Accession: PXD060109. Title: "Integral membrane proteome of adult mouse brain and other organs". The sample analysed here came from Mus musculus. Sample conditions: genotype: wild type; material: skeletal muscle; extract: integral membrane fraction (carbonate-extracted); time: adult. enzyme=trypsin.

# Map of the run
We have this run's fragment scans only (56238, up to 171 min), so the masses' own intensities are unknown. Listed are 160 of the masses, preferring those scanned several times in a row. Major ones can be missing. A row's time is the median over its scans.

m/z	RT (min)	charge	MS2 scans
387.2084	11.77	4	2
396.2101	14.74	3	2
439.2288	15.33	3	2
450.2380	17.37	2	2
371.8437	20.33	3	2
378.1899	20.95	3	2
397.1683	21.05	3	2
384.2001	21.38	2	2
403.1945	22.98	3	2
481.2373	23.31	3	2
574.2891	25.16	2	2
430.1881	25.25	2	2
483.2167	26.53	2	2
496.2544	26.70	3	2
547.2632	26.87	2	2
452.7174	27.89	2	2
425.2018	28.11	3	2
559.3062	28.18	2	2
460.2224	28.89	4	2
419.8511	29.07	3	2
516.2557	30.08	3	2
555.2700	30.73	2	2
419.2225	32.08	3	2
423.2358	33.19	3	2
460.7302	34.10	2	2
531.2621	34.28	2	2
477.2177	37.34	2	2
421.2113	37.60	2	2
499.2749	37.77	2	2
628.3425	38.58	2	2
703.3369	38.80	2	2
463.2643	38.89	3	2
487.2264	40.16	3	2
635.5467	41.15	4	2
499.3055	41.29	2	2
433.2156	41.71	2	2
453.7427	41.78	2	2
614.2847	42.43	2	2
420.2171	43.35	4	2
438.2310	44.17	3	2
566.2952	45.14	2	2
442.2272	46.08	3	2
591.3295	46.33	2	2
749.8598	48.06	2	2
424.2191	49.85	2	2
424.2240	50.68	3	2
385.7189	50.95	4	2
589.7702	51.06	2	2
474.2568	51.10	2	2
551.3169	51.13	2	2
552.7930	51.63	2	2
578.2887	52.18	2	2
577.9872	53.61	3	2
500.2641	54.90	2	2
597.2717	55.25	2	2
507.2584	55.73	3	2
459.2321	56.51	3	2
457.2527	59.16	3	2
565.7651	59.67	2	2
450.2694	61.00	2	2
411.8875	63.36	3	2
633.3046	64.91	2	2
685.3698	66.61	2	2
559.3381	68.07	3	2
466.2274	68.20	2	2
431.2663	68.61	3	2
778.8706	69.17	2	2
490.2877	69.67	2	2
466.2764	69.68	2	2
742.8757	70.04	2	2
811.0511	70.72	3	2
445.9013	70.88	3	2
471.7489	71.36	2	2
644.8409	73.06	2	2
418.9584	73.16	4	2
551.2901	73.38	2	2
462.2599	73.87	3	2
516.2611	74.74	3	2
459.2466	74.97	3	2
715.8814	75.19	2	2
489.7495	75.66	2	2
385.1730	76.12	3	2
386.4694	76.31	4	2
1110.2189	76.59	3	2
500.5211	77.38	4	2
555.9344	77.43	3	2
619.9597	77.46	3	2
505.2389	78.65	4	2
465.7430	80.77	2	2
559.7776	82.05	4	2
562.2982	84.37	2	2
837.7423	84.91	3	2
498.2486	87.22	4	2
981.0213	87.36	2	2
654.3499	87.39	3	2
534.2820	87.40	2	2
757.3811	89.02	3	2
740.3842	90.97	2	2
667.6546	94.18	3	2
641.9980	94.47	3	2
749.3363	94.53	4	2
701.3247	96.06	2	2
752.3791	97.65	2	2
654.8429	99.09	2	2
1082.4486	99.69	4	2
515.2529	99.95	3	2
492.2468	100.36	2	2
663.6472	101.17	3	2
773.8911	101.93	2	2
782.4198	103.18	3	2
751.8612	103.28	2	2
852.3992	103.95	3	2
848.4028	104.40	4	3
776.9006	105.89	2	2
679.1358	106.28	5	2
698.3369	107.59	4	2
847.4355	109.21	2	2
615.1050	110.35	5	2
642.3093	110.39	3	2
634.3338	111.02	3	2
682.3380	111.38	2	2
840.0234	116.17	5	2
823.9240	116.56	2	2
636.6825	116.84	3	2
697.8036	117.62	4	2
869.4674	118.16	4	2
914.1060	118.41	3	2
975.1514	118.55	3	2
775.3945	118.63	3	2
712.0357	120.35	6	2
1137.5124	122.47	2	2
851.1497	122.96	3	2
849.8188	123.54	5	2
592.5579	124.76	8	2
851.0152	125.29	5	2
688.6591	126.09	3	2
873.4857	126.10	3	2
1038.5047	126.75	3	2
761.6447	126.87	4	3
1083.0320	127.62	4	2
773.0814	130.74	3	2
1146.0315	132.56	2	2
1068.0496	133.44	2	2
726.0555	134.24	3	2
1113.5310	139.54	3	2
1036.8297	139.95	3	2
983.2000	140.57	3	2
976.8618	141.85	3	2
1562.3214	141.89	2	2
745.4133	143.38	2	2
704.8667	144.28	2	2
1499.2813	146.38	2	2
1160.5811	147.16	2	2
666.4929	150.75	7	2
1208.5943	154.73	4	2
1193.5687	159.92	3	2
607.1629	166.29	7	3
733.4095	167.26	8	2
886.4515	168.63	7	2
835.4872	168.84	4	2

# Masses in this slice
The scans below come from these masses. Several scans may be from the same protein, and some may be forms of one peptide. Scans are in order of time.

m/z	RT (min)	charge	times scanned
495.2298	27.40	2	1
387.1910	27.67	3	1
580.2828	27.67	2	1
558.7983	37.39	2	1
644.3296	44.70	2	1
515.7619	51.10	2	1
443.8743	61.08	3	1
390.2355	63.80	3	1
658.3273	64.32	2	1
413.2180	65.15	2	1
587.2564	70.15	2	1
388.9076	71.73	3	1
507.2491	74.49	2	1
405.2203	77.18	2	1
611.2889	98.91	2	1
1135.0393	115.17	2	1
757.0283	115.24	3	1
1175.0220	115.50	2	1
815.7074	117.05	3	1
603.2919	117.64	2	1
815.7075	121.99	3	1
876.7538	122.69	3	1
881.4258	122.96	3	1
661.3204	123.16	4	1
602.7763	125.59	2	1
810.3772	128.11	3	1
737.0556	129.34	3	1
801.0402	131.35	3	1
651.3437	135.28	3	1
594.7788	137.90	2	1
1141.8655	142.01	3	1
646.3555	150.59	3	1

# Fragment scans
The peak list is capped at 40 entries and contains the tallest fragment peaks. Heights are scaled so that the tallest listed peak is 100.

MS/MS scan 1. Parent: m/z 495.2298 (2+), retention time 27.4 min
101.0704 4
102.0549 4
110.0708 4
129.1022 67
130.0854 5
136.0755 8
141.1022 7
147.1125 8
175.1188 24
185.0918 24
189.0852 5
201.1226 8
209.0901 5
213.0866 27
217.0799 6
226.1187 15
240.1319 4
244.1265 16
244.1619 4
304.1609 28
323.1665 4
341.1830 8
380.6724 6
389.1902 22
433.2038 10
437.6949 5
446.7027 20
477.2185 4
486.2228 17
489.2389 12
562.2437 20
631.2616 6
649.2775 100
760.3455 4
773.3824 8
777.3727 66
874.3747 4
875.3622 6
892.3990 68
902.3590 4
Assignment: PDKSEEER
Estimated probability: 0.99
Peak annotations: imm. E 102.0549; y1 175.1188; a2 185.0918; SE-CO internal 189.0852; b2 213.0866; SE internal 217.0799; DK internal 244.1265; y2 304.1609; b3 341.1830; y6-NH3 2+ 380.6724; y6 2+ 389.1902; y3 433.2038; y7-H2O 2+ 437.6949; y7 2+ 446.7027; prec-H2O 2+ 486.2228; y4 562.2437; y5-H2O 631.2616; y5 649.2775; y6-NH3 760.3455; y6 777.3727; y7 892.3990

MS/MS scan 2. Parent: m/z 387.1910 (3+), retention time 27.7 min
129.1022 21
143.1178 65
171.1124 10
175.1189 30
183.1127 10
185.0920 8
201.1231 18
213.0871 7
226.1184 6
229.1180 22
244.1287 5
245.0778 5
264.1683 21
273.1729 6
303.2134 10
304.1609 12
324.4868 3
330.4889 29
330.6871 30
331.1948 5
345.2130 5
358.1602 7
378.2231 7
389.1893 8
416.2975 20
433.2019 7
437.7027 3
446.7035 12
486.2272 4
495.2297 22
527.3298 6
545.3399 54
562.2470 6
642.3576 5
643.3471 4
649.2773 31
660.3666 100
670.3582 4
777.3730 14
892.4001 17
Against scan 1, this peptide measures about 170.11 Da heavier. Shared peaks include scan 1's y2, y3, y4, y5, y6, y6 2+, y7 and y7 2+.
Assignment: GLPDKSEEER
Estimated probability: 0.99
Peak annotations: a2 143.1178; b2 171.1124; y1 175.1189; y2 304.1609; y8 3+ 330.4889; y6 2+ 389.1893; y3 433.2019; y7-H2O 2+ 437.7027; y7 2+ 446.7035; y8-H2O 2+ 486.2272; y8 2+ 495.2297; y4 562.2470; y5 649.2773; y6 777.3730; y7 892.4001

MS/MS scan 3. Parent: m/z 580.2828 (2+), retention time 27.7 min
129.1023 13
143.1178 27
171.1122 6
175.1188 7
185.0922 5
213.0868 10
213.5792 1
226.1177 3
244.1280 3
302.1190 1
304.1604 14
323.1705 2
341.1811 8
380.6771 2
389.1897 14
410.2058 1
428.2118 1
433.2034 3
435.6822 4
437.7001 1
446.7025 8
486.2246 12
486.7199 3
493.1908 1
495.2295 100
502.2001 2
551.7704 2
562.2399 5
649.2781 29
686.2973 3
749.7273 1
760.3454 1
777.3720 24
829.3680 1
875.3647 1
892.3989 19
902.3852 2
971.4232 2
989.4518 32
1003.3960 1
The same neutral mass as scan 2, in a different charge state and at about the same time. Recurring here: that scan's y3, y4, y5, y6, y6 2+, y7, y7 2+ and y8 2+.
Assignment: GLPDKSEEER
Estimated probability: 0.99
Peak annotations: a2 143.1178; b2 171.1122; y1 175.1188; PD-CO internal 185.0922; PD internal 213.0868; DK internal 244.1280; y2 304.1604; PDK internal 341.1811; y6-NH3 2+ 380.6771; y6 2+ 389.1897; PDKS internal 428.2118; y3 433.2034; y7-H2O 2+ 437.7001; y7 2+ 446.7025; y8-H2O 2+ 486.2246; y8-NH3 2+ 486.7199; y8 2+ 495.2295; y9 2+ 551.7704; y4 562.2399; y5 649.2781; PDKSEE internal 686.2973; y6-NH3 760.3454; y6 777.3720; y7-NH3 875.3647; y7 892.3989; y8 989.4518

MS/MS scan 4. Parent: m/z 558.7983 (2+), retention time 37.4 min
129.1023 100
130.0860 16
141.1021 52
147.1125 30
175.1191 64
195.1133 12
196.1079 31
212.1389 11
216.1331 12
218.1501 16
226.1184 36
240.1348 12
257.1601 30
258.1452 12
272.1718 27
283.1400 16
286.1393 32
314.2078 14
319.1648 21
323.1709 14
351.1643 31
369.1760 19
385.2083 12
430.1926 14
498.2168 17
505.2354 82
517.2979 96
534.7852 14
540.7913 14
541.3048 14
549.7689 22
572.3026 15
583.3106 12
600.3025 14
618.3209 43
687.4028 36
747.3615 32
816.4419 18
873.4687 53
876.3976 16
Assignment: [+27.9949]-SKGEGIPTTAK
Estimated probability: 0.85
Peak annotations: y1-H2O 129.1023; y1-NH3 130.0860; y1 147.1125; a2 216.1331; y2 218.1501; b2-H2O 226.1184; b3-H2O 283.1400; b4 430.1926; y5 517.2979; a6 572.3026; b6 600.3025; y7 687.4028; y8 816.4419; y9 873.4687

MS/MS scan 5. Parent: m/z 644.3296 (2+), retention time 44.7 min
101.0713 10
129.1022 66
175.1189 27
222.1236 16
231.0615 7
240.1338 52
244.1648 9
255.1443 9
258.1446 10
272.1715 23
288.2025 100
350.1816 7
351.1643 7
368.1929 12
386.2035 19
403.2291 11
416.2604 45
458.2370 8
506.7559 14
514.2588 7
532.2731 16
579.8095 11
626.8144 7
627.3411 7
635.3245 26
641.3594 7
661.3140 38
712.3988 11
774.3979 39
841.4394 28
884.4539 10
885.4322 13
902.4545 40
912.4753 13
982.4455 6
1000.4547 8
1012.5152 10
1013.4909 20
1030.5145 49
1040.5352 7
Assignment: EKQQLEEDLR
Estimated probability: 0.99
Peak annotations: imm. Q 101.0713; y1 175.1189; b2-H2O 240.1338; b2 258.1446; y2 288.2025; b3-H2O 368.1929; b3 386.2035; y3 403.2291; y8-H2O 2+ 506.7559; b4 514.2588; y4 532.2731; y9 2+ 579.8095; b5 627.3411; prec-H2O 2+ 635.3245; y5 661.3140; y6 774.3979; y7-H2O 884.4539; b7 885.4322; y7 902.4545; b8-H2O 982.4455; b8 1000.4547; y8-H2O 1012.5152; y8-NH3 1013.4909; y8 1030.5145

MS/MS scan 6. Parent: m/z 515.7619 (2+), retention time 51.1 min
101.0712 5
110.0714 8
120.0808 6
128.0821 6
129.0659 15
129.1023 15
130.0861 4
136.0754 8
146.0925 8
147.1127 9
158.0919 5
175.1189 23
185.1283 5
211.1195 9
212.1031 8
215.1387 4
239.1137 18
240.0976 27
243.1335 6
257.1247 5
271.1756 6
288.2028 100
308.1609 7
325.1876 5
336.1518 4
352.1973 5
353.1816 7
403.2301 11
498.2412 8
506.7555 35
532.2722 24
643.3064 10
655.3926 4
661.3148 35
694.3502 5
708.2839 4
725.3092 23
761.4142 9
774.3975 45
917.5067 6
Compared with scan 5, this peptide measures about 257.14 Da lighter. The peaks in common include that scan's y1, y2, y3, y4, y5 and y6. Shifted by that mass: that scan's b4 to 257.1247 (b2 here).
Assignment: QQLEEDLR
Estimated probability: 0.99
Peak annotations: a1 101.0712; y1-NH3 158.0919; y1 175.1189; LE-CO internal 215.1387; b2-H2O 239.1137; b2-NH3 240.0976; LE internal 243.1335; b2 257.1247; y2-NH3 271.1756; y2 288.2028; b3-H2O 352.1973; b3-NH3 353.1816; y3 403.2301; prec-H2O 2+ 506.7555; y4 532.2722; y5-H2O 643.3064; y5 661.3148; b6-H2O 725.3092; y6 774.3975

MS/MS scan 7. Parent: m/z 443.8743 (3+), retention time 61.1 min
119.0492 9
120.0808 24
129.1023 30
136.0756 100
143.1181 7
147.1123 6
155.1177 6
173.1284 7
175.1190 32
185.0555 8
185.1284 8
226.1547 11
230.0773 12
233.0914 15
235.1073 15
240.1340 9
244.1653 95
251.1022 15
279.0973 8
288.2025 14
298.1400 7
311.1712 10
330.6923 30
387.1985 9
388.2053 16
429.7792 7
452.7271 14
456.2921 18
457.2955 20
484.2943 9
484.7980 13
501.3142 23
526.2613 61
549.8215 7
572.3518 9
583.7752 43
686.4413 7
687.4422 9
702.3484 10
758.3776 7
Assignment: YDFEDTEVRR
Estimated probability: 0.99
Peak annotations: imm. F 120.0808; imm. Y 136.0756; y1 175.1190; a2 251.1022; b2 279.0973; y5 2+ 330.6923; y6 2+ 388.2053; y7 2+ 452.7271; y8 2+ 526.2613; y9 2+ 583.7752; y6-NH3 758.3776

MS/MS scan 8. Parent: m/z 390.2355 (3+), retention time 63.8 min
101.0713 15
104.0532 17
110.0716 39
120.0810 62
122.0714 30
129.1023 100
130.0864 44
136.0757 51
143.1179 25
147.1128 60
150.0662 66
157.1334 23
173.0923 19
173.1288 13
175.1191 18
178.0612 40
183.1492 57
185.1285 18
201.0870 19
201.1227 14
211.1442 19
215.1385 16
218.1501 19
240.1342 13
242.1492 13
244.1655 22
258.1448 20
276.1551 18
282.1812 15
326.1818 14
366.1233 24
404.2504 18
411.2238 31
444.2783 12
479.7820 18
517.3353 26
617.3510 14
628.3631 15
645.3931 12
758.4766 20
Assignment: PLAELQLKEK
Estimated probability: 0.99
Peak annotations: imm. Q 101.0713; y1-H2O 129.1023; y1-NH3 130.0864; y1 147.1128; a2 183.1492; b2 211.1442; y2-H2O 258.1448; y2 276.1551; b3 282.1812; y3 404.2504; b4 411.2238; y8 2+ 479.7820; y4 517.3353; y5-NH3 628.3631; y5 645.3931; y6 758.4766

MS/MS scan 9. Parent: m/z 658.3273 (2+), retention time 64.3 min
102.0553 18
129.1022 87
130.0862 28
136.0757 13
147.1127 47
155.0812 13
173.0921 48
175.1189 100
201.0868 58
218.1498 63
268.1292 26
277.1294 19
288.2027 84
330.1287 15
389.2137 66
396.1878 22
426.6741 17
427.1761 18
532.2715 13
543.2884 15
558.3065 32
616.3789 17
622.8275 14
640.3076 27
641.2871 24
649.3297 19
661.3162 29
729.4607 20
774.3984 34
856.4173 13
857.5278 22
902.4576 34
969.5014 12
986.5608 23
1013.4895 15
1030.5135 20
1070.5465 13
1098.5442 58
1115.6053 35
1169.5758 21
Against scan 5, this peptide measures about 28.00 Da heavier. Shared peaks include that scan's y1, y2, y4, y5, y6, y7 and y8.
Assignment: EK[+27.9949]QQLEEDLR
Estimated probability: 0.55
Other contenders: [+27.9949]-EKQQLEEDLR [0.20]
Same sequence; the site is what is uncertain.
Peak annotations for the leading candidate: a1 102.0553; y1 175.1189; b2-H2O 268.1292; y2 288.2027; b3-H2O 396.1878; y4 532.2715; y5 661.3162; y6 774.3984; y7 902.4576; y8-NH3 1013.4895; y8 1030.5135; y9-NH3 1169.5758

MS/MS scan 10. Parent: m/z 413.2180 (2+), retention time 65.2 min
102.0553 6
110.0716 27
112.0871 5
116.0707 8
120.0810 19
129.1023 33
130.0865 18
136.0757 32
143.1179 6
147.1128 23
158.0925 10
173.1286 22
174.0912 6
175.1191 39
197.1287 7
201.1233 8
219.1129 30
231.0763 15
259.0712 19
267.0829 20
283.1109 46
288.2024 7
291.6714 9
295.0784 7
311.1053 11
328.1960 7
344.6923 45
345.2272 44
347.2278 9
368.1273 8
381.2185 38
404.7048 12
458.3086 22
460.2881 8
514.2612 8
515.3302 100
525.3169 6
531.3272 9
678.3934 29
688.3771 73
Assignment: M[+15.9949]YGLGLR
Estimated probability: 0.99
Peak annotations: imm. R-NH3 112.0871; imm. Y 136.0757; y1-NH3 158.0925; y1 175.1191; a2 283.1109; y2 288.2024; b2 311.1053; y3-NH3 328.1960; y3 345.2272; b3 368.1273; prec-CH4SO 2+ 381.2185; prec-NH3 2+ 404.7048; y4 458.3086; y5 515.3302; y6 678.3934

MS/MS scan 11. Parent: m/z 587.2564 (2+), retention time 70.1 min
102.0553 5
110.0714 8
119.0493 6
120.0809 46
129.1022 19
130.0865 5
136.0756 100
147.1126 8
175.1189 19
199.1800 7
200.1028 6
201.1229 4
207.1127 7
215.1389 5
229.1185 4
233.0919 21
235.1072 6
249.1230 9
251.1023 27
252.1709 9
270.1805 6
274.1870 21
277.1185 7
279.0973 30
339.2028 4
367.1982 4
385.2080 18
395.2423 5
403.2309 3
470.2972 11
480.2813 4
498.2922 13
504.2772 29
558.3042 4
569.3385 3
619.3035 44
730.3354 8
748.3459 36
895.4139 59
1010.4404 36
Assignment: YDFEDTEVR
Estimated probability: 0.99
Peak annotations: imm. E 102.0553; imm. F 120.0809; imm. Y 136.0756; y1 175.1189; EV-CO internal 201.1229; EV internal 229.1185; FE-CO internal 249.1230; a2 251.1023; y2 274.1870; FE internal 277.1185; b2 279.0973; y3 403.2309; y4 504.2772; y5 619.3035; y6-H2O 730.3354; y6 748.3459; y7 895.4139; y8 1010.4404

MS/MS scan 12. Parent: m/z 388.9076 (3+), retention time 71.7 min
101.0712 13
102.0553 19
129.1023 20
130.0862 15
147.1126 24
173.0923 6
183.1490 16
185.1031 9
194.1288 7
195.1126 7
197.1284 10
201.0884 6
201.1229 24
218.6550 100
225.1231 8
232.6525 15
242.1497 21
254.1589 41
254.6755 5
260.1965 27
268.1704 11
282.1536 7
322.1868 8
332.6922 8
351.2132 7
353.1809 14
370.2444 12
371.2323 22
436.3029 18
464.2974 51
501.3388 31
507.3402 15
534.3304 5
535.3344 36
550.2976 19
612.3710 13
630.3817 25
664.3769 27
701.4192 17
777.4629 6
Assignment: PRPLAELQLK
Estimated probability: 0.99
Peak annotations: imm. Q 101.0712; imm. E 102.0553; y1-H2O 129.1023; y1-NH3 130.0862; y1 147.1126; AE-CO internal 173.0923; AE internal 201.0884; b4 2+ 232.6525; LQ internal 242.1497; b2 254.1589; y2 260.1965; b5 2+ 268.1704; b6 2+ 332.6922; b3 351.2132; y3-H2O 370.2444; y3-NH3 371.2323; a4 436.3029; b4 464.2974; y4 501.3388; a5 507.3402; y9 2+ 534.3304; b5 535.3344; y5-H2O 612.3710; y5 630.3817; b6 664.3769; y6 701.4192; b7 777.4629

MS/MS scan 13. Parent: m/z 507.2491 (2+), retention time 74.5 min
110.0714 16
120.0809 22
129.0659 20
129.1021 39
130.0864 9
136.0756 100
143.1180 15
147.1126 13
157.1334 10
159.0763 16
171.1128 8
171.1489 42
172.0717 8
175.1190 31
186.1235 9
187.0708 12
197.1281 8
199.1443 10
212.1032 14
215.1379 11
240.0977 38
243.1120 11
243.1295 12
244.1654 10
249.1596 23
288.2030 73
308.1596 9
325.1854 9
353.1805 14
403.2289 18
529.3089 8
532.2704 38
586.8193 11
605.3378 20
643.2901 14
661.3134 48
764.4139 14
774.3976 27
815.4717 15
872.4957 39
Against scan 6, this peptide measures about 17.03 Da lighter. Shared peaks include scan 6's y1, y2, y3, y4, y5 and y6. Shifted by that mass: scan 6's b2 to 240.0977.
Assignment: [-17.0265]-QQLEEDLR
Estimated probability: 0.99
Peak annotations: y1 175.1190; a2 212.1032; b2 240.0977; y2 288.2030; a3 325.1854; b3 353.1805; y3 403.2289; y4 532.2704; y5 661.3134; y6 774.3976

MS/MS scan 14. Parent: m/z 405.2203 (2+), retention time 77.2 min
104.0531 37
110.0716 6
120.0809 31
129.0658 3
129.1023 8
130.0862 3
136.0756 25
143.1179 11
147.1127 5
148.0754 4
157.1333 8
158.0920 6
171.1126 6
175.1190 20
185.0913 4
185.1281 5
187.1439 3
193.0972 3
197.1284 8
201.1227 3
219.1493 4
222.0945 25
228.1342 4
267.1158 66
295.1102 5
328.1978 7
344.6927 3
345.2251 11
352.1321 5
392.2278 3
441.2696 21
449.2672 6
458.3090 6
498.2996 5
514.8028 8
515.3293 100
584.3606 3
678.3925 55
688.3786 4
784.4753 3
Compared with scan 10, the neutral mass is about 16.00 Da lighter. Shared peaks include that scan's y1, y3, y4, y5 and y6. Moved by the same mass: that scan's b2 to 295.1102, b3 to 352.1321.
Assignment: MYGLGLR
Estimated probability: 0.99
Peak annotations: imm. M 104.0531; imm. Y 136.0756; GL-CO internal 143.1179; y1-NH3 158.0920; GL internal 171.1126; y1 175.1190; GLG internal 228.1342; a2 267.1158; b2 295.1102; y3-NH3 328.1978; y3 345.2251; b3 352.1321; y4 458.3090; y5-NH3 498.2996; y5 515.3293; y6 678.3925

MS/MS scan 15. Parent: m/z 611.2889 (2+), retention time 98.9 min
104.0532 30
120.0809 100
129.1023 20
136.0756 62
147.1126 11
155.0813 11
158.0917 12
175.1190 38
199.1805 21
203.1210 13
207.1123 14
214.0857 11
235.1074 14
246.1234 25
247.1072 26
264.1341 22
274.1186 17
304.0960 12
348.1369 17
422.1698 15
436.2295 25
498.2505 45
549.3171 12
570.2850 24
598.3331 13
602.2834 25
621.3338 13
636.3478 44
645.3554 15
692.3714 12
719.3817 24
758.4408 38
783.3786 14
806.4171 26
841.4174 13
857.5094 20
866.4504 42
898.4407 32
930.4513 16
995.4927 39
Assignment: QYFM[+15.9949]SIFNR
Estimated probability: 0.99
Peak annotations: imm. M 104.0532; imm. F 120.0809; imm. Y 136.0756; y1-NH3 158.0917; y1 175.1190; a2 264.1341; b2-H2O 274.1186; b3-NH3 422.1698; y3 436.2295; y4 549.3171; prec-H2O 2+ 602.2834; y5 636.3478; y6-CH4SO 719.3817; y6 783.3786; y7-CH4SO 866.4504; y7 930.4513

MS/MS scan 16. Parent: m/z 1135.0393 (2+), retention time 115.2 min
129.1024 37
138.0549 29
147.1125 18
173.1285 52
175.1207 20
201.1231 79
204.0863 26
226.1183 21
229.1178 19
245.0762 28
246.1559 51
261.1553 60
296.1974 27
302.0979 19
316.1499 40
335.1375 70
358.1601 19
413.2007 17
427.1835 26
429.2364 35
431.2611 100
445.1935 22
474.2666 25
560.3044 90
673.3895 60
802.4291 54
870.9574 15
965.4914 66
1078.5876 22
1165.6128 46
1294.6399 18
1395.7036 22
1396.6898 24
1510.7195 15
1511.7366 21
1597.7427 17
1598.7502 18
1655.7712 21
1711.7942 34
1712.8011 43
Assignment: LSLDEGGSDTESLYEIEGLNK
Estimated probability: 0.99
Peak annotations: y1-H2O 129.1024; y1 147.1125; a2 173.1285; b2 201.1231; LD internal 229.1178; DE internal 245.0762; y2 261.1553; b3-H2O 296.1974; DEG internal 302.0979; SLD internal 316.1499; LDE internal 358.1601; b4 429.2364; y4 431.2611; SLDE internal 445.1935; y5 560.3044; y6 673.3895; y7 802.4291; y8 965.4914; y9 1078.5876; y10 1165.6128; y11 1294.6399; y12 1395.7036; y13 1510.7195; y14 1597.7427; y14 13C 1598.7502; y16 1711.7942; y16 13C 1712.8011

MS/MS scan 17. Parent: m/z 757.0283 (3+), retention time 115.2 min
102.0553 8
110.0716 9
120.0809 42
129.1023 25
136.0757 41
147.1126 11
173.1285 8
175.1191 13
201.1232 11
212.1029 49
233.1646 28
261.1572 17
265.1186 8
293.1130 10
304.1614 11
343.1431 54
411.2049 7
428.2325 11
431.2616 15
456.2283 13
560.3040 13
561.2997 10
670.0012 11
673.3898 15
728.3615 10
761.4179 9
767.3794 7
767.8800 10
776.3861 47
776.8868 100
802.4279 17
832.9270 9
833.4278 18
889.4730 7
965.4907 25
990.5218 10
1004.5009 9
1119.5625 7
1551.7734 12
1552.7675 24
Same neutral mass as scan 16, in a different charge state and at about the same time. Shared peaks include scan 16's b2, y1, y2, y4, y5, y6, y7 and y8.
Assignment: LSLDEGGSDTESLYEIEGLNK
Estimated probability: 0.90
Peak annotations: imm. E 102.0553; y1-H2O 129.1023; imm. Y 136.0757; y1 147.1126; a2 173.1285; b2 201.1232; y2 261.1572; y4 431.2616; y5 560.3040; y6 673.3898; y7 802.4279; y8 965.4907

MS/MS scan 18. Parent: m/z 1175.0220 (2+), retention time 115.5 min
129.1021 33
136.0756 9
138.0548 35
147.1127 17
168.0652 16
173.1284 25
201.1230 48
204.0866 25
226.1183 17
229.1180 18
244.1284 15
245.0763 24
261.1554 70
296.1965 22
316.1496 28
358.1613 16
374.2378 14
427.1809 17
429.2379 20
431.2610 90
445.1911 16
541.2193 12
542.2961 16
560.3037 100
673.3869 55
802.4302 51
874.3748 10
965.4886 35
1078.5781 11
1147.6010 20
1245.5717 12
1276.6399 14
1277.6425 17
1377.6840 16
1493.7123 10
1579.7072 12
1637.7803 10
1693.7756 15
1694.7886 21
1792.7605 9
Compared with scan 16, this peptide measures about 79.97 Da heavier. Shared peaks include scan 16's y1, y2, y4, y5, y6, y7, y8 and y9. Shifted by that mass: scan 16's y10 to 1245.5717.
Assignment: LSLDEGGSDTES[+79.9663]LYEIEGLNK
Estimated probability: 0.99
Peak annotations: y1-H2O 129.1021; imm. Y 136.0756; y1 147.1127; a2 173.1284; b2 201.1230; LD internal 229.1180; y2-NH3 244.1284; DE internal 245.0763; y2 261.1554; b3-H2O 296.1965; SLD internal 316.1496; LDE internal 358.1613; y3 374.2378; b4 429.2379; y4 431.2610; SLDE internal 445.1911; y5-H2O 542.2961; y5 560.3037; y6 673.3869; y7 802.4302; b9 874.3748; y8 965.4886; y9 1078.5781; y10-H3PO4 1147.6010; y10 1245.5717; y11-H3PO4 1276.6399; y11-H3PO4 13C 1277.6425; y12-H3PO4 1377.6840; y16-H3PO4 1693.7756; y16-H3PO4 13C 1694.7886

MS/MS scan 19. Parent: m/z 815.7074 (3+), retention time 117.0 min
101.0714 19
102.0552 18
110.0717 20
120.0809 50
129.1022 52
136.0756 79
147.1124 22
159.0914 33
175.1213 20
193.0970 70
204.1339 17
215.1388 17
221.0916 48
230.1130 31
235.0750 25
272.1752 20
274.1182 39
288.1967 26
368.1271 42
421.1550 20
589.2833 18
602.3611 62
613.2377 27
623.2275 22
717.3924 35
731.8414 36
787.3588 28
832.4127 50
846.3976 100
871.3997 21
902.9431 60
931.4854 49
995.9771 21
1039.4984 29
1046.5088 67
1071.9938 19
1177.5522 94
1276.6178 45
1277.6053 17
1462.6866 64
Assignment: GYM[+15.9949]SWITQGEVMDVDDLREGK
Estimated probability: 0.99
Peak annotations: imm. Q 101.0714; imm. E 102.0552; y1-H2O 129.1022; imm. Y 136.0756; y1 147.1124; imm. W 159.0914; a2 193.0970; y2 204.1339; IT internal 215.1388; b2 221.0916; TQ internal 230.1130; M[+15.9949]S internal 235.0750; SW internal 274.1182; b3 368.1271; M[+15.9949]SW internal 421.1550; y10 2+ 589.2833; y5 602.3611; b5-H2O 623.2275; y6 717.3924; y13 2+ 731.8414; y14-NH3 2+ 787.3588; y7 832.4127; y15 2+ 846.3976; y16 2+ 902.9431; y8 931.4854; y17 2+ 995.9771; y18 2+ 1039.4984; y9 1046.5088; y10 1177.5522; y11 1276.6178; y13 1462.6866

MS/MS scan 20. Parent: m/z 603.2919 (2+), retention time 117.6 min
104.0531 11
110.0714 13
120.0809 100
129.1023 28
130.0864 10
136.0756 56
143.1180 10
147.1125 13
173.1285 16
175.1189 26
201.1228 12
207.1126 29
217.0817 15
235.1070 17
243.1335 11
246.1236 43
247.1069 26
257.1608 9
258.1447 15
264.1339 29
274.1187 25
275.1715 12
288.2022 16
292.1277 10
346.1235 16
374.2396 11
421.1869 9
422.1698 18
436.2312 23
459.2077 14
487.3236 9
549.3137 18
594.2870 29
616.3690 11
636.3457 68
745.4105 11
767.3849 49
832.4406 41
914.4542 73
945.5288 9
Relative to scan 15, this peptide measures about 15.99 Da lighter. Recurring here: that scan's y1, y3, y4 and y5. Moved by the same mass: scan 15's y6 to 767.3849, y7 to 914.4542.
Assignment: QYFMSIFNR
Estimated probability: 0.99
Peak annotations: imm. M 104.0531; imm. F 120.0809; imm. Y 136.0756; SI-CO internal 173.1285; y1 175.1189; SI internal 201.1228; a2 264.1339; b2-H2O 274.1187; b2 292.1277; b3-H2O 421.1869; b3-NH3 422.1698; y3 436.2312; y4 549.3137; prec-H2O 2+ 594.2870; y5 636.3457; y6 767.3849; y7 914.4542
Likely also present: AYLESEVAISEELVQK [z=3] - y1 147.1125; b2 235.1070; y2 275.1715; y3 374.2396; y4 487.3236; y5 616.3690; y6 745.4105; y7 832.4406; y8 945.5288

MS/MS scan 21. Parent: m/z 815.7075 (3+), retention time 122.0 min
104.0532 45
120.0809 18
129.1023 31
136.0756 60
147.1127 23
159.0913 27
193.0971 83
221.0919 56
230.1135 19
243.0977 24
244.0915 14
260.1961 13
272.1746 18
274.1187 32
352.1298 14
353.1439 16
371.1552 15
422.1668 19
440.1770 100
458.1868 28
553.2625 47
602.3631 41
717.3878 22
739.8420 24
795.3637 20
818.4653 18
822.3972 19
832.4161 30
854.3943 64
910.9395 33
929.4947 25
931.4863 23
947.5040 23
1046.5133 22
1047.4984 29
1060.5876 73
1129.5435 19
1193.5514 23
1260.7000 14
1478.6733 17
The same precursor as scan 19, but 5 min later. A modification may sit on another residue here, which would move the fragments between the two sites. The peaks in common include that scan's b2, y1, y5, y6, y7, y8 and y9.
Assignment: GYMSWITQGEVM[+15.9949]DVDDLREGK
Estimated probability: 0.99
Peak annotations: imm. M 104.0532; y1-H2O 129.1023; imm. Y 136.0756; y1 147.1127; imm. W 159.0913; a2 193.0971; b2 221.0919; TQ internal 230.1135; SW internal 274.1187; b3 352.1298; y5 602.3631; y6 717.3878; y13 2+ 739.8420; y14-NH3 2+ 795.3637; y15-CH4SO 2+ 822.3972; y7 832.4161; y15 2+ 854.3943; y16 2+ 910.9395; y8 931.4863; y9 1046.5133; y18 2+ 1047.4984; y10-CH4SO 1129.5435; y10 1193.5514; y13 1478.6733

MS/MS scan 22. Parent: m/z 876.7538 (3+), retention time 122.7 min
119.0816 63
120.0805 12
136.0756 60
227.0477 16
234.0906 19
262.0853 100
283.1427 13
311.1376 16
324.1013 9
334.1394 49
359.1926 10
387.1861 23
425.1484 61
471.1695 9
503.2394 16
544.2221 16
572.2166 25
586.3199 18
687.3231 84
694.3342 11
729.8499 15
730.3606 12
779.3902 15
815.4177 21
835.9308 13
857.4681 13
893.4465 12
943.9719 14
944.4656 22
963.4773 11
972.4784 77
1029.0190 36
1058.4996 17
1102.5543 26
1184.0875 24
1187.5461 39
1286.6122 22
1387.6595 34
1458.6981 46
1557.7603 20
Assignment: TC[+57.0215]YFIGTDIVATVENEKPSPC[+57.0215]AR
Estimated probability: 0.99
Peak annotations: imm. F 120.0805; imm. Y 136.0756; a2 234.0906; b2 262.0853; YF-CO internal 283.1427; YF internal 311.1376; C[+57.0215]Y internal 324.1013; IGTD internal 387.1861; b3 425.1484; C[+57.0215]YF internal 471.1695; y4 503.2394; a4 544.2221; b4 572.2166; y6 687.3231; y12 2+ 694.3342; y13 2+ 729.8499; y14 2+ 779.3902; y7 815.4177; y15 2+ 835.9308; y16 2+ 893.4465; y17 2+ 943.9719; y8 944.4656; y18-H2O 2+ 963.4773; y18 2+ 972.4784; y19 2+ 1029.0190; y9 1058.4996; y20 2+ 1102.5543; y21 2+ 1184.0875; y10 1187.5461; y11 1286.6122; y12 1387.6595; y13 1458.6981; y14 1557.7603

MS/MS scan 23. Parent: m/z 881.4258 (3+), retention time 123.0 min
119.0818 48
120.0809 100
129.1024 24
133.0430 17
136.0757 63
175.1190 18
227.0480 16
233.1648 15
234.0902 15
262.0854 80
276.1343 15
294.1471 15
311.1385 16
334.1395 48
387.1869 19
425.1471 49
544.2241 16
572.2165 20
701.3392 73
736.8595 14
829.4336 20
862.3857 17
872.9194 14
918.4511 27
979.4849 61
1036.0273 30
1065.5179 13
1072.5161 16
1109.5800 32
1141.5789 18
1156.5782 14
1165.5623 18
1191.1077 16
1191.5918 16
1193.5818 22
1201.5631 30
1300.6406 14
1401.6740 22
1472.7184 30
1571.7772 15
Compared with scan 22, the neutral mass is about 14.02 Da heavier. Shared peaks include scan 22's b2, b3 and b4. Shifted by that mass: that scan's y6 to 701.3392, y7 to 829.4336, y9 to 1072.5161, y10 to 1201.5631, y11 to 1300.6406.
Assignment: TC[+57.0215]YFIGTDIVATVENEKPSPC[+71.0371]AR
Estimated probability: 0.70
Peak annotations: imm. F 120.0809; imm. C(cam) 133.0430; imm. Y 136.0757; y1 175.1190; a2 234.0902; b2 262.0854; YF internal 311.1385; IGTD internal 387.1869; b3 425.1471; a4 544.2241; b4 572.2165; y6 701.3392; y13 2+ 736.8595; y7 829.4336; y18 2+ 979.4849; y19 2+ 1036.0273; y9 1072.5161; y21 2+ 1191.1077; y10 1201.5631; y11 1300.6406; y12 1401.6740; y13 1472.7184; y14 1571.7772

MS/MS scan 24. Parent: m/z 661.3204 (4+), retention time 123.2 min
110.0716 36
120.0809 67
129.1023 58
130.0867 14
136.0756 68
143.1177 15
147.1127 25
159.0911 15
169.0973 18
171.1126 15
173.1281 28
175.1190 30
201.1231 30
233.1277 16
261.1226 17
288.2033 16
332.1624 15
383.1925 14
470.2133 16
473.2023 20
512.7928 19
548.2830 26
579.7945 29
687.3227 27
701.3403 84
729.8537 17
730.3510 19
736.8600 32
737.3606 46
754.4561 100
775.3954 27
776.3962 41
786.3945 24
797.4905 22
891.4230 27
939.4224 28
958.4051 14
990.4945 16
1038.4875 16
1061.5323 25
Assignment: TC[+57.0215]YFIGTDIVATVENEKPSPC[+71.0371]AR
Estimated probability: 0.35
Peak annotations: imm. F 120.0809; imm. Y 136.0756; y1 175.1190; y6 701.3403; y13 2+ 736.8600; y13 2+ 13C 737.3606; y14 2+ 786.3945; b8 958.4051

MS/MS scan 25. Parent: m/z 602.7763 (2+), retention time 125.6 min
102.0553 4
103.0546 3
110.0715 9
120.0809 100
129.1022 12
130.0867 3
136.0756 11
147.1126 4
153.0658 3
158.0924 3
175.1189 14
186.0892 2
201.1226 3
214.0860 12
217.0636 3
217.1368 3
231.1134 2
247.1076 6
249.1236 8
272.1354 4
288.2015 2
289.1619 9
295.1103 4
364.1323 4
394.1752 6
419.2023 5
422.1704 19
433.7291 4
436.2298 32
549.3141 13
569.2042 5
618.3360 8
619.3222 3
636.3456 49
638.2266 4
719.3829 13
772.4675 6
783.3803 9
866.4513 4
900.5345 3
Compared with scan 15, the neutral mass is about 17.03 Da lighter. Shared peaks include that scan's y1, y3, y4, y5 and y6.
Assignment: [-17.0265]-QYFM[+15.9949]SIFNR
Estimated probability: 0.99
Peak annotations: imm. F 120.0809; imm. Y 136.0756; y1-NH3 158.0924; y1 175.1189; SI internal 201.1226; a2 247.1076; y2-NH3 272.1354; y2 289.1619; FM[+15.9949] internal 295.1103; a3 394.1752; y3-NH3 419.2023; b3 422.1704; y3 436.2298; y4 549.3141; b4 569.2042; y5-H2O 618.3360; y5-NH3 619.3222; y5 636.3456; b5-H2O 638.2266; y6-CH4SO 719.3829; y6 783.3803; y7-CH4SO 866.4513

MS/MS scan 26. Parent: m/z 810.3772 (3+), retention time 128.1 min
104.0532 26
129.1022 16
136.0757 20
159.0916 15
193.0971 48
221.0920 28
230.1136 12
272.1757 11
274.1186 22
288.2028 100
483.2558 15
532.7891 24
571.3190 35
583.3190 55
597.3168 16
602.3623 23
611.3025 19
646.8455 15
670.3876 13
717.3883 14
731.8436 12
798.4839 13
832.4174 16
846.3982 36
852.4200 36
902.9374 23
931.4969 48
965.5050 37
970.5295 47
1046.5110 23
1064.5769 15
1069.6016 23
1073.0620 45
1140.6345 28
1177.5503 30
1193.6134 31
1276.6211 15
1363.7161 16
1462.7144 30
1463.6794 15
Against scan 19, this peptide measures about 15.99 Da lighter. Recurring here: that scan's y6, y7, y9, y10, y11, y13 2+, y15 2+ and y16 2+.
Assignment: GYMSWITQGEVMDVDDLREGK
Estimated probability: 0.99
Peak annotations: imm. M 104.0532; y1-H2O 129.1022; imm. Y 136.0757; imm. W 159.0916; a2 193.0971; b2 221.0920; y5 602.3623; y6 717.3883; y13 2+ 731.8436; y7 832.4174; y15 2+ 846.3982; y16 2+ 902.9374; y9 1046.5110; y10 1177.5503; y11 1276.6211

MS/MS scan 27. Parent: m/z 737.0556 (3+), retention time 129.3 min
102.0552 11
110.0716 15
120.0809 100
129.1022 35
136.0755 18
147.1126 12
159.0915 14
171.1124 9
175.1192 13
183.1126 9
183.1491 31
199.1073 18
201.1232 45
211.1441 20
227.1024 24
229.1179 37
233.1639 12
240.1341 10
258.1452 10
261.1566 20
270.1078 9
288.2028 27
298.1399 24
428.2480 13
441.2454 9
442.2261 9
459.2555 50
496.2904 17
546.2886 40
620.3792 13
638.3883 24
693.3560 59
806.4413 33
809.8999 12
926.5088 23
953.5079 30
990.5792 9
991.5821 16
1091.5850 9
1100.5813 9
Assignment: EKAVPIPEASSFFIFSPTNK
Estimated probability: 0.99
Peak annotations: a1 102.0552; imm. F 120.0809; y1-H2O 129.1022; y1 147.1126; AV internal 171.1124; PI-CO internal 183.1491; PT internal 199.1073; PI internal 211.1441; PE internal 227.1024; b2-H2O 240.1341; b2 258.1452; y2 261.1566; PEA internal 298.1399; b4 428.2480; y4-H2O 441.2454; y4-NH3 442.2261; y4 459.2555; y5 546.2886; b6-H2O 620.3792; b6 638.3883; y6 693.3560; y7 806.4413; y8 953.5079; b11-H2O 1091.5850; y9 1100.5813

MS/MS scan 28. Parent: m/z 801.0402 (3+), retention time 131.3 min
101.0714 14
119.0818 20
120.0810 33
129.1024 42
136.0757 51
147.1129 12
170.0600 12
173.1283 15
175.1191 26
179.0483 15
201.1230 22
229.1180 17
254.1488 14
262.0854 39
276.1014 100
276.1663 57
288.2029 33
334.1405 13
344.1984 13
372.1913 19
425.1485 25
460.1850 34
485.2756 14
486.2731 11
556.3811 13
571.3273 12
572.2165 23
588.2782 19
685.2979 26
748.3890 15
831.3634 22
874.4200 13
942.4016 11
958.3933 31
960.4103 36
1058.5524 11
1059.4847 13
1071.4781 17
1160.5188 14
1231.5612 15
Against scan 22, this peptide measures about 227.14 Da lighter. Shared peaks include that scan's b2, b3 and b4. Shifted by that mass: that scan's y4 to 276.1014 (y2 here), y6 to 460.1850 (y4 here), y7 to 588.2782 (y5 here), y9 to 831.3634 (y7 here), y10 to 960.4103 (y8 here).
Assignment: TC[+57.0215]YFIGTDIVATVENEKPSPC[+57.0215]
Estimated probability: 0.99
Peak annotations: imm. F 120.0810; imm. Y 136.0757; TV-CO internal 173.1283; y1 179.0483; TV internal 201.1230; DI internal 229.1180; b2 262.0854; y2 276.1014; b3 425.1485; y4 460.1850; b4 572.2165; y5 588.2782; b5 685.2979; y7 831.3634; y8-H2O 942.4016; b8 958.3933; y8 960.4103; y9 1059.4847; b9 1071.4781; y10 1160.5188; y11 1231.5612

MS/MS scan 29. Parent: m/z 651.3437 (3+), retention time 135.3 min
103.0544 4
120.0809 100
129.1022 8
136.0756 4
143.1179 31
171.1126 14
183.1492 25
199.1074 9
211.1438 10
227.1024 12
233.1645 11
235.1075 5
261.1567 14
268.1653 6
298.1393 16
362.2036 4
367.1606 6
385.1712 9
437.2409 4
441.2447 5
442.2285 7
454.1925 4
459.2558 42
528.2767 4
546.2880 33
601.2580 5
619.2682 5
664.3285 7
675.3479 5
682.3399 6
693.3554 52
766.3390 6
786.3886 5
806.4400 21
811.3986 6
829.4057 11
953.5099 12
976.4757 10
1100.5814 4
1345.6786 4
Against scan 27, the neutral mass is about 257.14 Da lighter. The peaks in common include that scan's y2, y4, y5, y6, y7, y8 and y9. Shifted by that mass: scan 27's b4 to 171.1126 (b2 here).
Assignment: AVPIPEASSFFIFSPTNK
Estimated probability: 0.99
Peak annotations: imm. F 120.0809; y1-H2O 129.1022; a2 143.1179; b2 171.1126; PI-CO internal 183.1492; PT internal 199.1074; PI internal 211.1438; PE internal 227.1024; SF internal 235.1075; y2 261.1567; b3 268.1653; PEA internal 298.1393; y3 362.2036; PEAS internal 385.1712; PIPE internal 437.2409; y4-H2O 441.2447; y4-NH3 442.2285; y4 459.2558; y5-H2O 528.2767; y5 546.2880; PEASSF internal 619.2682; y6-H2O 675.3479; y6 693.3554; y14 2+ 786.3886; y7 806.4400; y8 953.5099; y9 1100.5814; y12 1345.6786

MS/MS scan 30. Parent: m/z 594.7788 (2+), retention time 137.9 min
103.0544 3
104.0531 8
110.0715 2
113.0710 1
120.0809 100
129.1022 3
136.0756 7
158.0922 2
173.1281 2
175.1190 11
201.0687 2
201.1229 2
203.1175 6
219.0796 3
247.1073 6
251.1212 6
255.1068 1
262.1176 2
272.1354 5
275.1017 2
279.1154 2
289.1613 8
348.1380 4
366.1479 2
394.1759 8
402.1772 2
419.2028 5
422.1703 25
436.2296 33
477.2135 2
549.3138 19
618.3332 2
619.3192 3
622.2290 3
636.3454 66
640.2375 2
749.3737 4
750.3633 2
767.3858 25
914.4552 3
Relative to scan 25, this peptide measures about 15.99 Da lighter. The peaks in common include scan 25's b3, y1, y2, y3, y4 and y5. Shifted by that mass: that scan's y6 to 767.3858.
Assignment: [-17.0265]-QYFMSIFNR
Estimated probability: 0.99
Peak annotations: imm. M 104.0531; imm. F 120.0809; imm. Y 136.0756; y1-NH3 158.0922; SI-CO internal 173.1281; y1 175.1190; MS-H2O internal 201.0687; SI internal 201.1229; MS internal 219.0796; a2 247.1073; FM-CO internal 251.1212; FN internal 262.1176; y2-NH3 272.1354; b2 275.1017; FM internal 279.1154; y2 289.1613; FMS-H2O internal 348.1380; FMS internal 366.1479; a3 394.1759; y3-NH3 419.2028; b3 422.1703; y3 436.2296; y4 549.3138; y5-H2O 618.3332; y5-NH3 619.3192; b5-H2O 622.2290; y5 636.3454; b5 640.2375; y6-H2O 749.3737; y6-NH3 750.3633; y6 767.3858; y7 914.4552

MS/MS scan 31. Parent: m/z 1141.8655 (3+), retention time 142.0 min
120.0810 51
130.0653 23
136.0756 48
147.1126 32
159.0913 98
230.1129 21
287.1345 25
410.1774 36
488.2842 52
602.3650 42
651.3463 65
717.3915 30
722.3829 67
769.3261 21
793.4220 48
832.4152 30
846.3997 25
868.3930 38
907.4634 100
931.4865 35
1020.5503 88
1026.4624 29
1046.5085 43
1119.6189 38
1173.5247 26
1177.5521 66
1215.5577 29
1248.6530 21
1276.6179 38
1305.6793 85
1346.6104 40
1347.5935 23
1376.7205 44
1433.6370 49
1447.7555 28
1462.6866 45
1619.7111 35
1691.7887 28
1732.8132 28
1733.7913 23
Relative to scan 26, this peptide measures about 994.46 Da heavier. Recurring here: scan 26's y5, y6, y7, y9, y10, y11 and y15 2+. Shifted by that mass: that scan's b2 to 1215.5577 (b10 here).
Assignment: [-17.0265]-QQLEEDLRGYMSWITQGEVMDVDDLREGK
Estimated probability: 0.99
Peak annotations: imm. Y 136.0756; y1 147.1126; imm. W 159.0913; TQ internal 230.1129; TQG internal 287.1345; y5 602.3650; y6 717.3915; y7 832.4152; y15 2+ 846.3997; y8 931.4865; y9 1046.5085; y10 1177.5521; b10 1215.5577; y11 1276.6179; b11 1346.6104; b12 1433.6370; y13 1462.6866; b13 1619.7111; y15 1691.7887; b14 1732.8132

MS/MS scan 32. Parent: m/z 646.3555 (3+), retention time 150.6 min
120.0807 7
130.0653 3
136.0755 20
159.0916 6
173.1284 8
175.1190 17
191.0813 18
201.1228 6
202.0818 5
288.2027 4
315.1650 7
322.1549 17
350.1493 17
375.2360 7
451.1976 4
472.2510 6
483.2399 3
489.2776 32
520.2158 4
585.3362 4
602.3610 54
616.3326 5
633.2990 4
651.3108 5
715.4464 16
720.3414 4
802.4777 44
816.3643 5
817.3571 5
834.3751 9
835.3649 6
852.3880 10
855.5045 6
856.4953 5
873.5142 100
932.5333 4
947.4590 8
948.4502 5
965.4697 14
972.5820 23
Assignment: YWTSLSNLVASLLNSIR
Estimated probability: 0.99
Peak annotations: imm. Y 136.0755; imm. W 159.0916; SL-CO internal 173.1284; y1 175.1190; SL internal 201.1228; SN internal 202.0818; y2 288.2027; LSN internal 315.1650; a2 322.1549; b2 350.1493; y3 375.2360; b3 451.1976; y4-NH3 472.2510; y4 489.2776; b4-H2O 520.2158; y5-NH3 585.3362; y5 602.3610; b5-H2O 633.2990; b5 651.3108; y6 715.4464; b6-H2O 720.3414; y7 802.4777; b7-H2O 834.3751; b7-NH3 835.3649; b7 852.3880; y8-H2O 855.5045; y8-NH3 856.4953; y8 873.5142; b8-H2O 947.4590; b8-NH3 948.4502; b8 965.4697; y9 972.5820

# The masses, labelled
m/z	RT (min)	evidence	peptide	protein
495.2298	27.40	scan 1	PDKSEEER	Cacna1s
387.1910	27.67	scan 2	GLPDKSEEER	Cacna1s
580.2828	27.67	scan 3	GLPDKSEEER	Cacna1s
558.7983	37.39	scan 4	[+27.9949]-SKGEGIPTTAK	Cacna1s
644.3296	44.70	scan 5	EKQQLEEDLR	Cacna1s
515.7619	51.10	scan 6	QQLEEDLR	Cacna1s
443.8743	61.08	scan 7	YDFEDTEVRR	Cacna1s
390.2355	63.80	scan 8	PLAELQLKEK	Cacna1s
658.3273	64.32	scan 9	EK[+27.9949]QQLEEDLR (uncertain)	Cacna1s, if the peptide is right
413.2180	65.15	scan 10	M[+15.9949]YGLGLR	Cacna1s
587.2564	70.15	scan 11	YDFEDTEVR	Cacna1s
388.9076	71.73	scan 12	PRPLAELQLK	Cacna1s
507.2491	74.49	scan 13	[-17.0265]-QQLEEDLR	Cacna1s
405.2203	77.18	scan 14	MYGLGLR	Cacna1s
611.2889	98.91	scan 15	QYFM[+15.9949]SIFNR	Cacna1s
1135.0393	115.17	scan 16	LSLDEGGSDTESLYEIEGLNK	Cacna1s
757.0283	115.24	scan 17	LSLDEGGSDTESLYEIEGLNK	Cacna1s
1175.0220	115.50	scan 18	LSLDEGGSDTES[+79.9663]LYEIEGLNK	Cacna1s
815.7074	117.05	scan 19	GYM[+15.9949]SWITQGEVMDVDDLREGK	Cacna1s
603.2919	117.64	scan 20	QYFMSIFNR	Cacna1s
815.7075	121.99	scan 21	GYMSWITQGEVM[+15.9949]DVDDLREGK	Cacna1s
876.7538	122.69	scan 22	TC[+57.0215]YFIGTDIVATVENEKPSPC[+57.0215]AR	Cacna1s
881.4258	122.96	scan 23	TC[+57.0215]YFIGTDIVATVENEKPSPC[+71.0371]AR (uncertain)	Cacna1s, if the peptide is right
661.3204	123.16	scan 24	TC[+57.0215]YFIGTDIVATVENEKPSPC[+71.0371]AR (only a guess)	Cacna1s, if the peptide is right
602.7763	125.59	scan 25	[-17.0265]-QYFM[+15.9949]SIFNR	Cacna1s
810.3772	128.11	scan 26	GYMSWITQGEVMDVDDLREGK	Cacna1s
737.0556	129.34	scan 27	EKAVPIPEASSFFIFSPTNK	Cacna1s
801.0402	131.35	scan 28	TC[+57.0215]YFIGTDIVATVENEKPSPC[+57.0215]	Cacna1s
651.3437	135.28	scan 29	AVPIPEASSFFIFSPTNK	Cacna1s
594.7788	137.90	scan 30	[-17.0265]-QYFMSIFNR	Cacna1s
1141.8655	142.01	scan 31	[-17.0265]-QQLEEDLRGYMSWITQGEVMDVDDLREGK	Cacna1s
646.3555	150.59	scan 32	YWTSLSNLVASLLNSIR	Cacna1s

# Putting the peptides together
- Scans 1, 2, 3, 4, 5, 6, 7, 8, 10, 11, 12, 13, 14, 15, 16, 17, 18, 19, 20, 21, 22, 25, 26, 27, 28, 29, 30, 31 and 32: 19 peptides of Voltage-dependent L-type calcium channel subunit alpha-1S (Cacna1s, Q02789). These scans cover residues 225-247, 355-406, 483-498, 541-557, 585-594, 689-698, 709-719 and 758-787 of its 1852 residues. Scans 9, 23 and 24 may belong here too.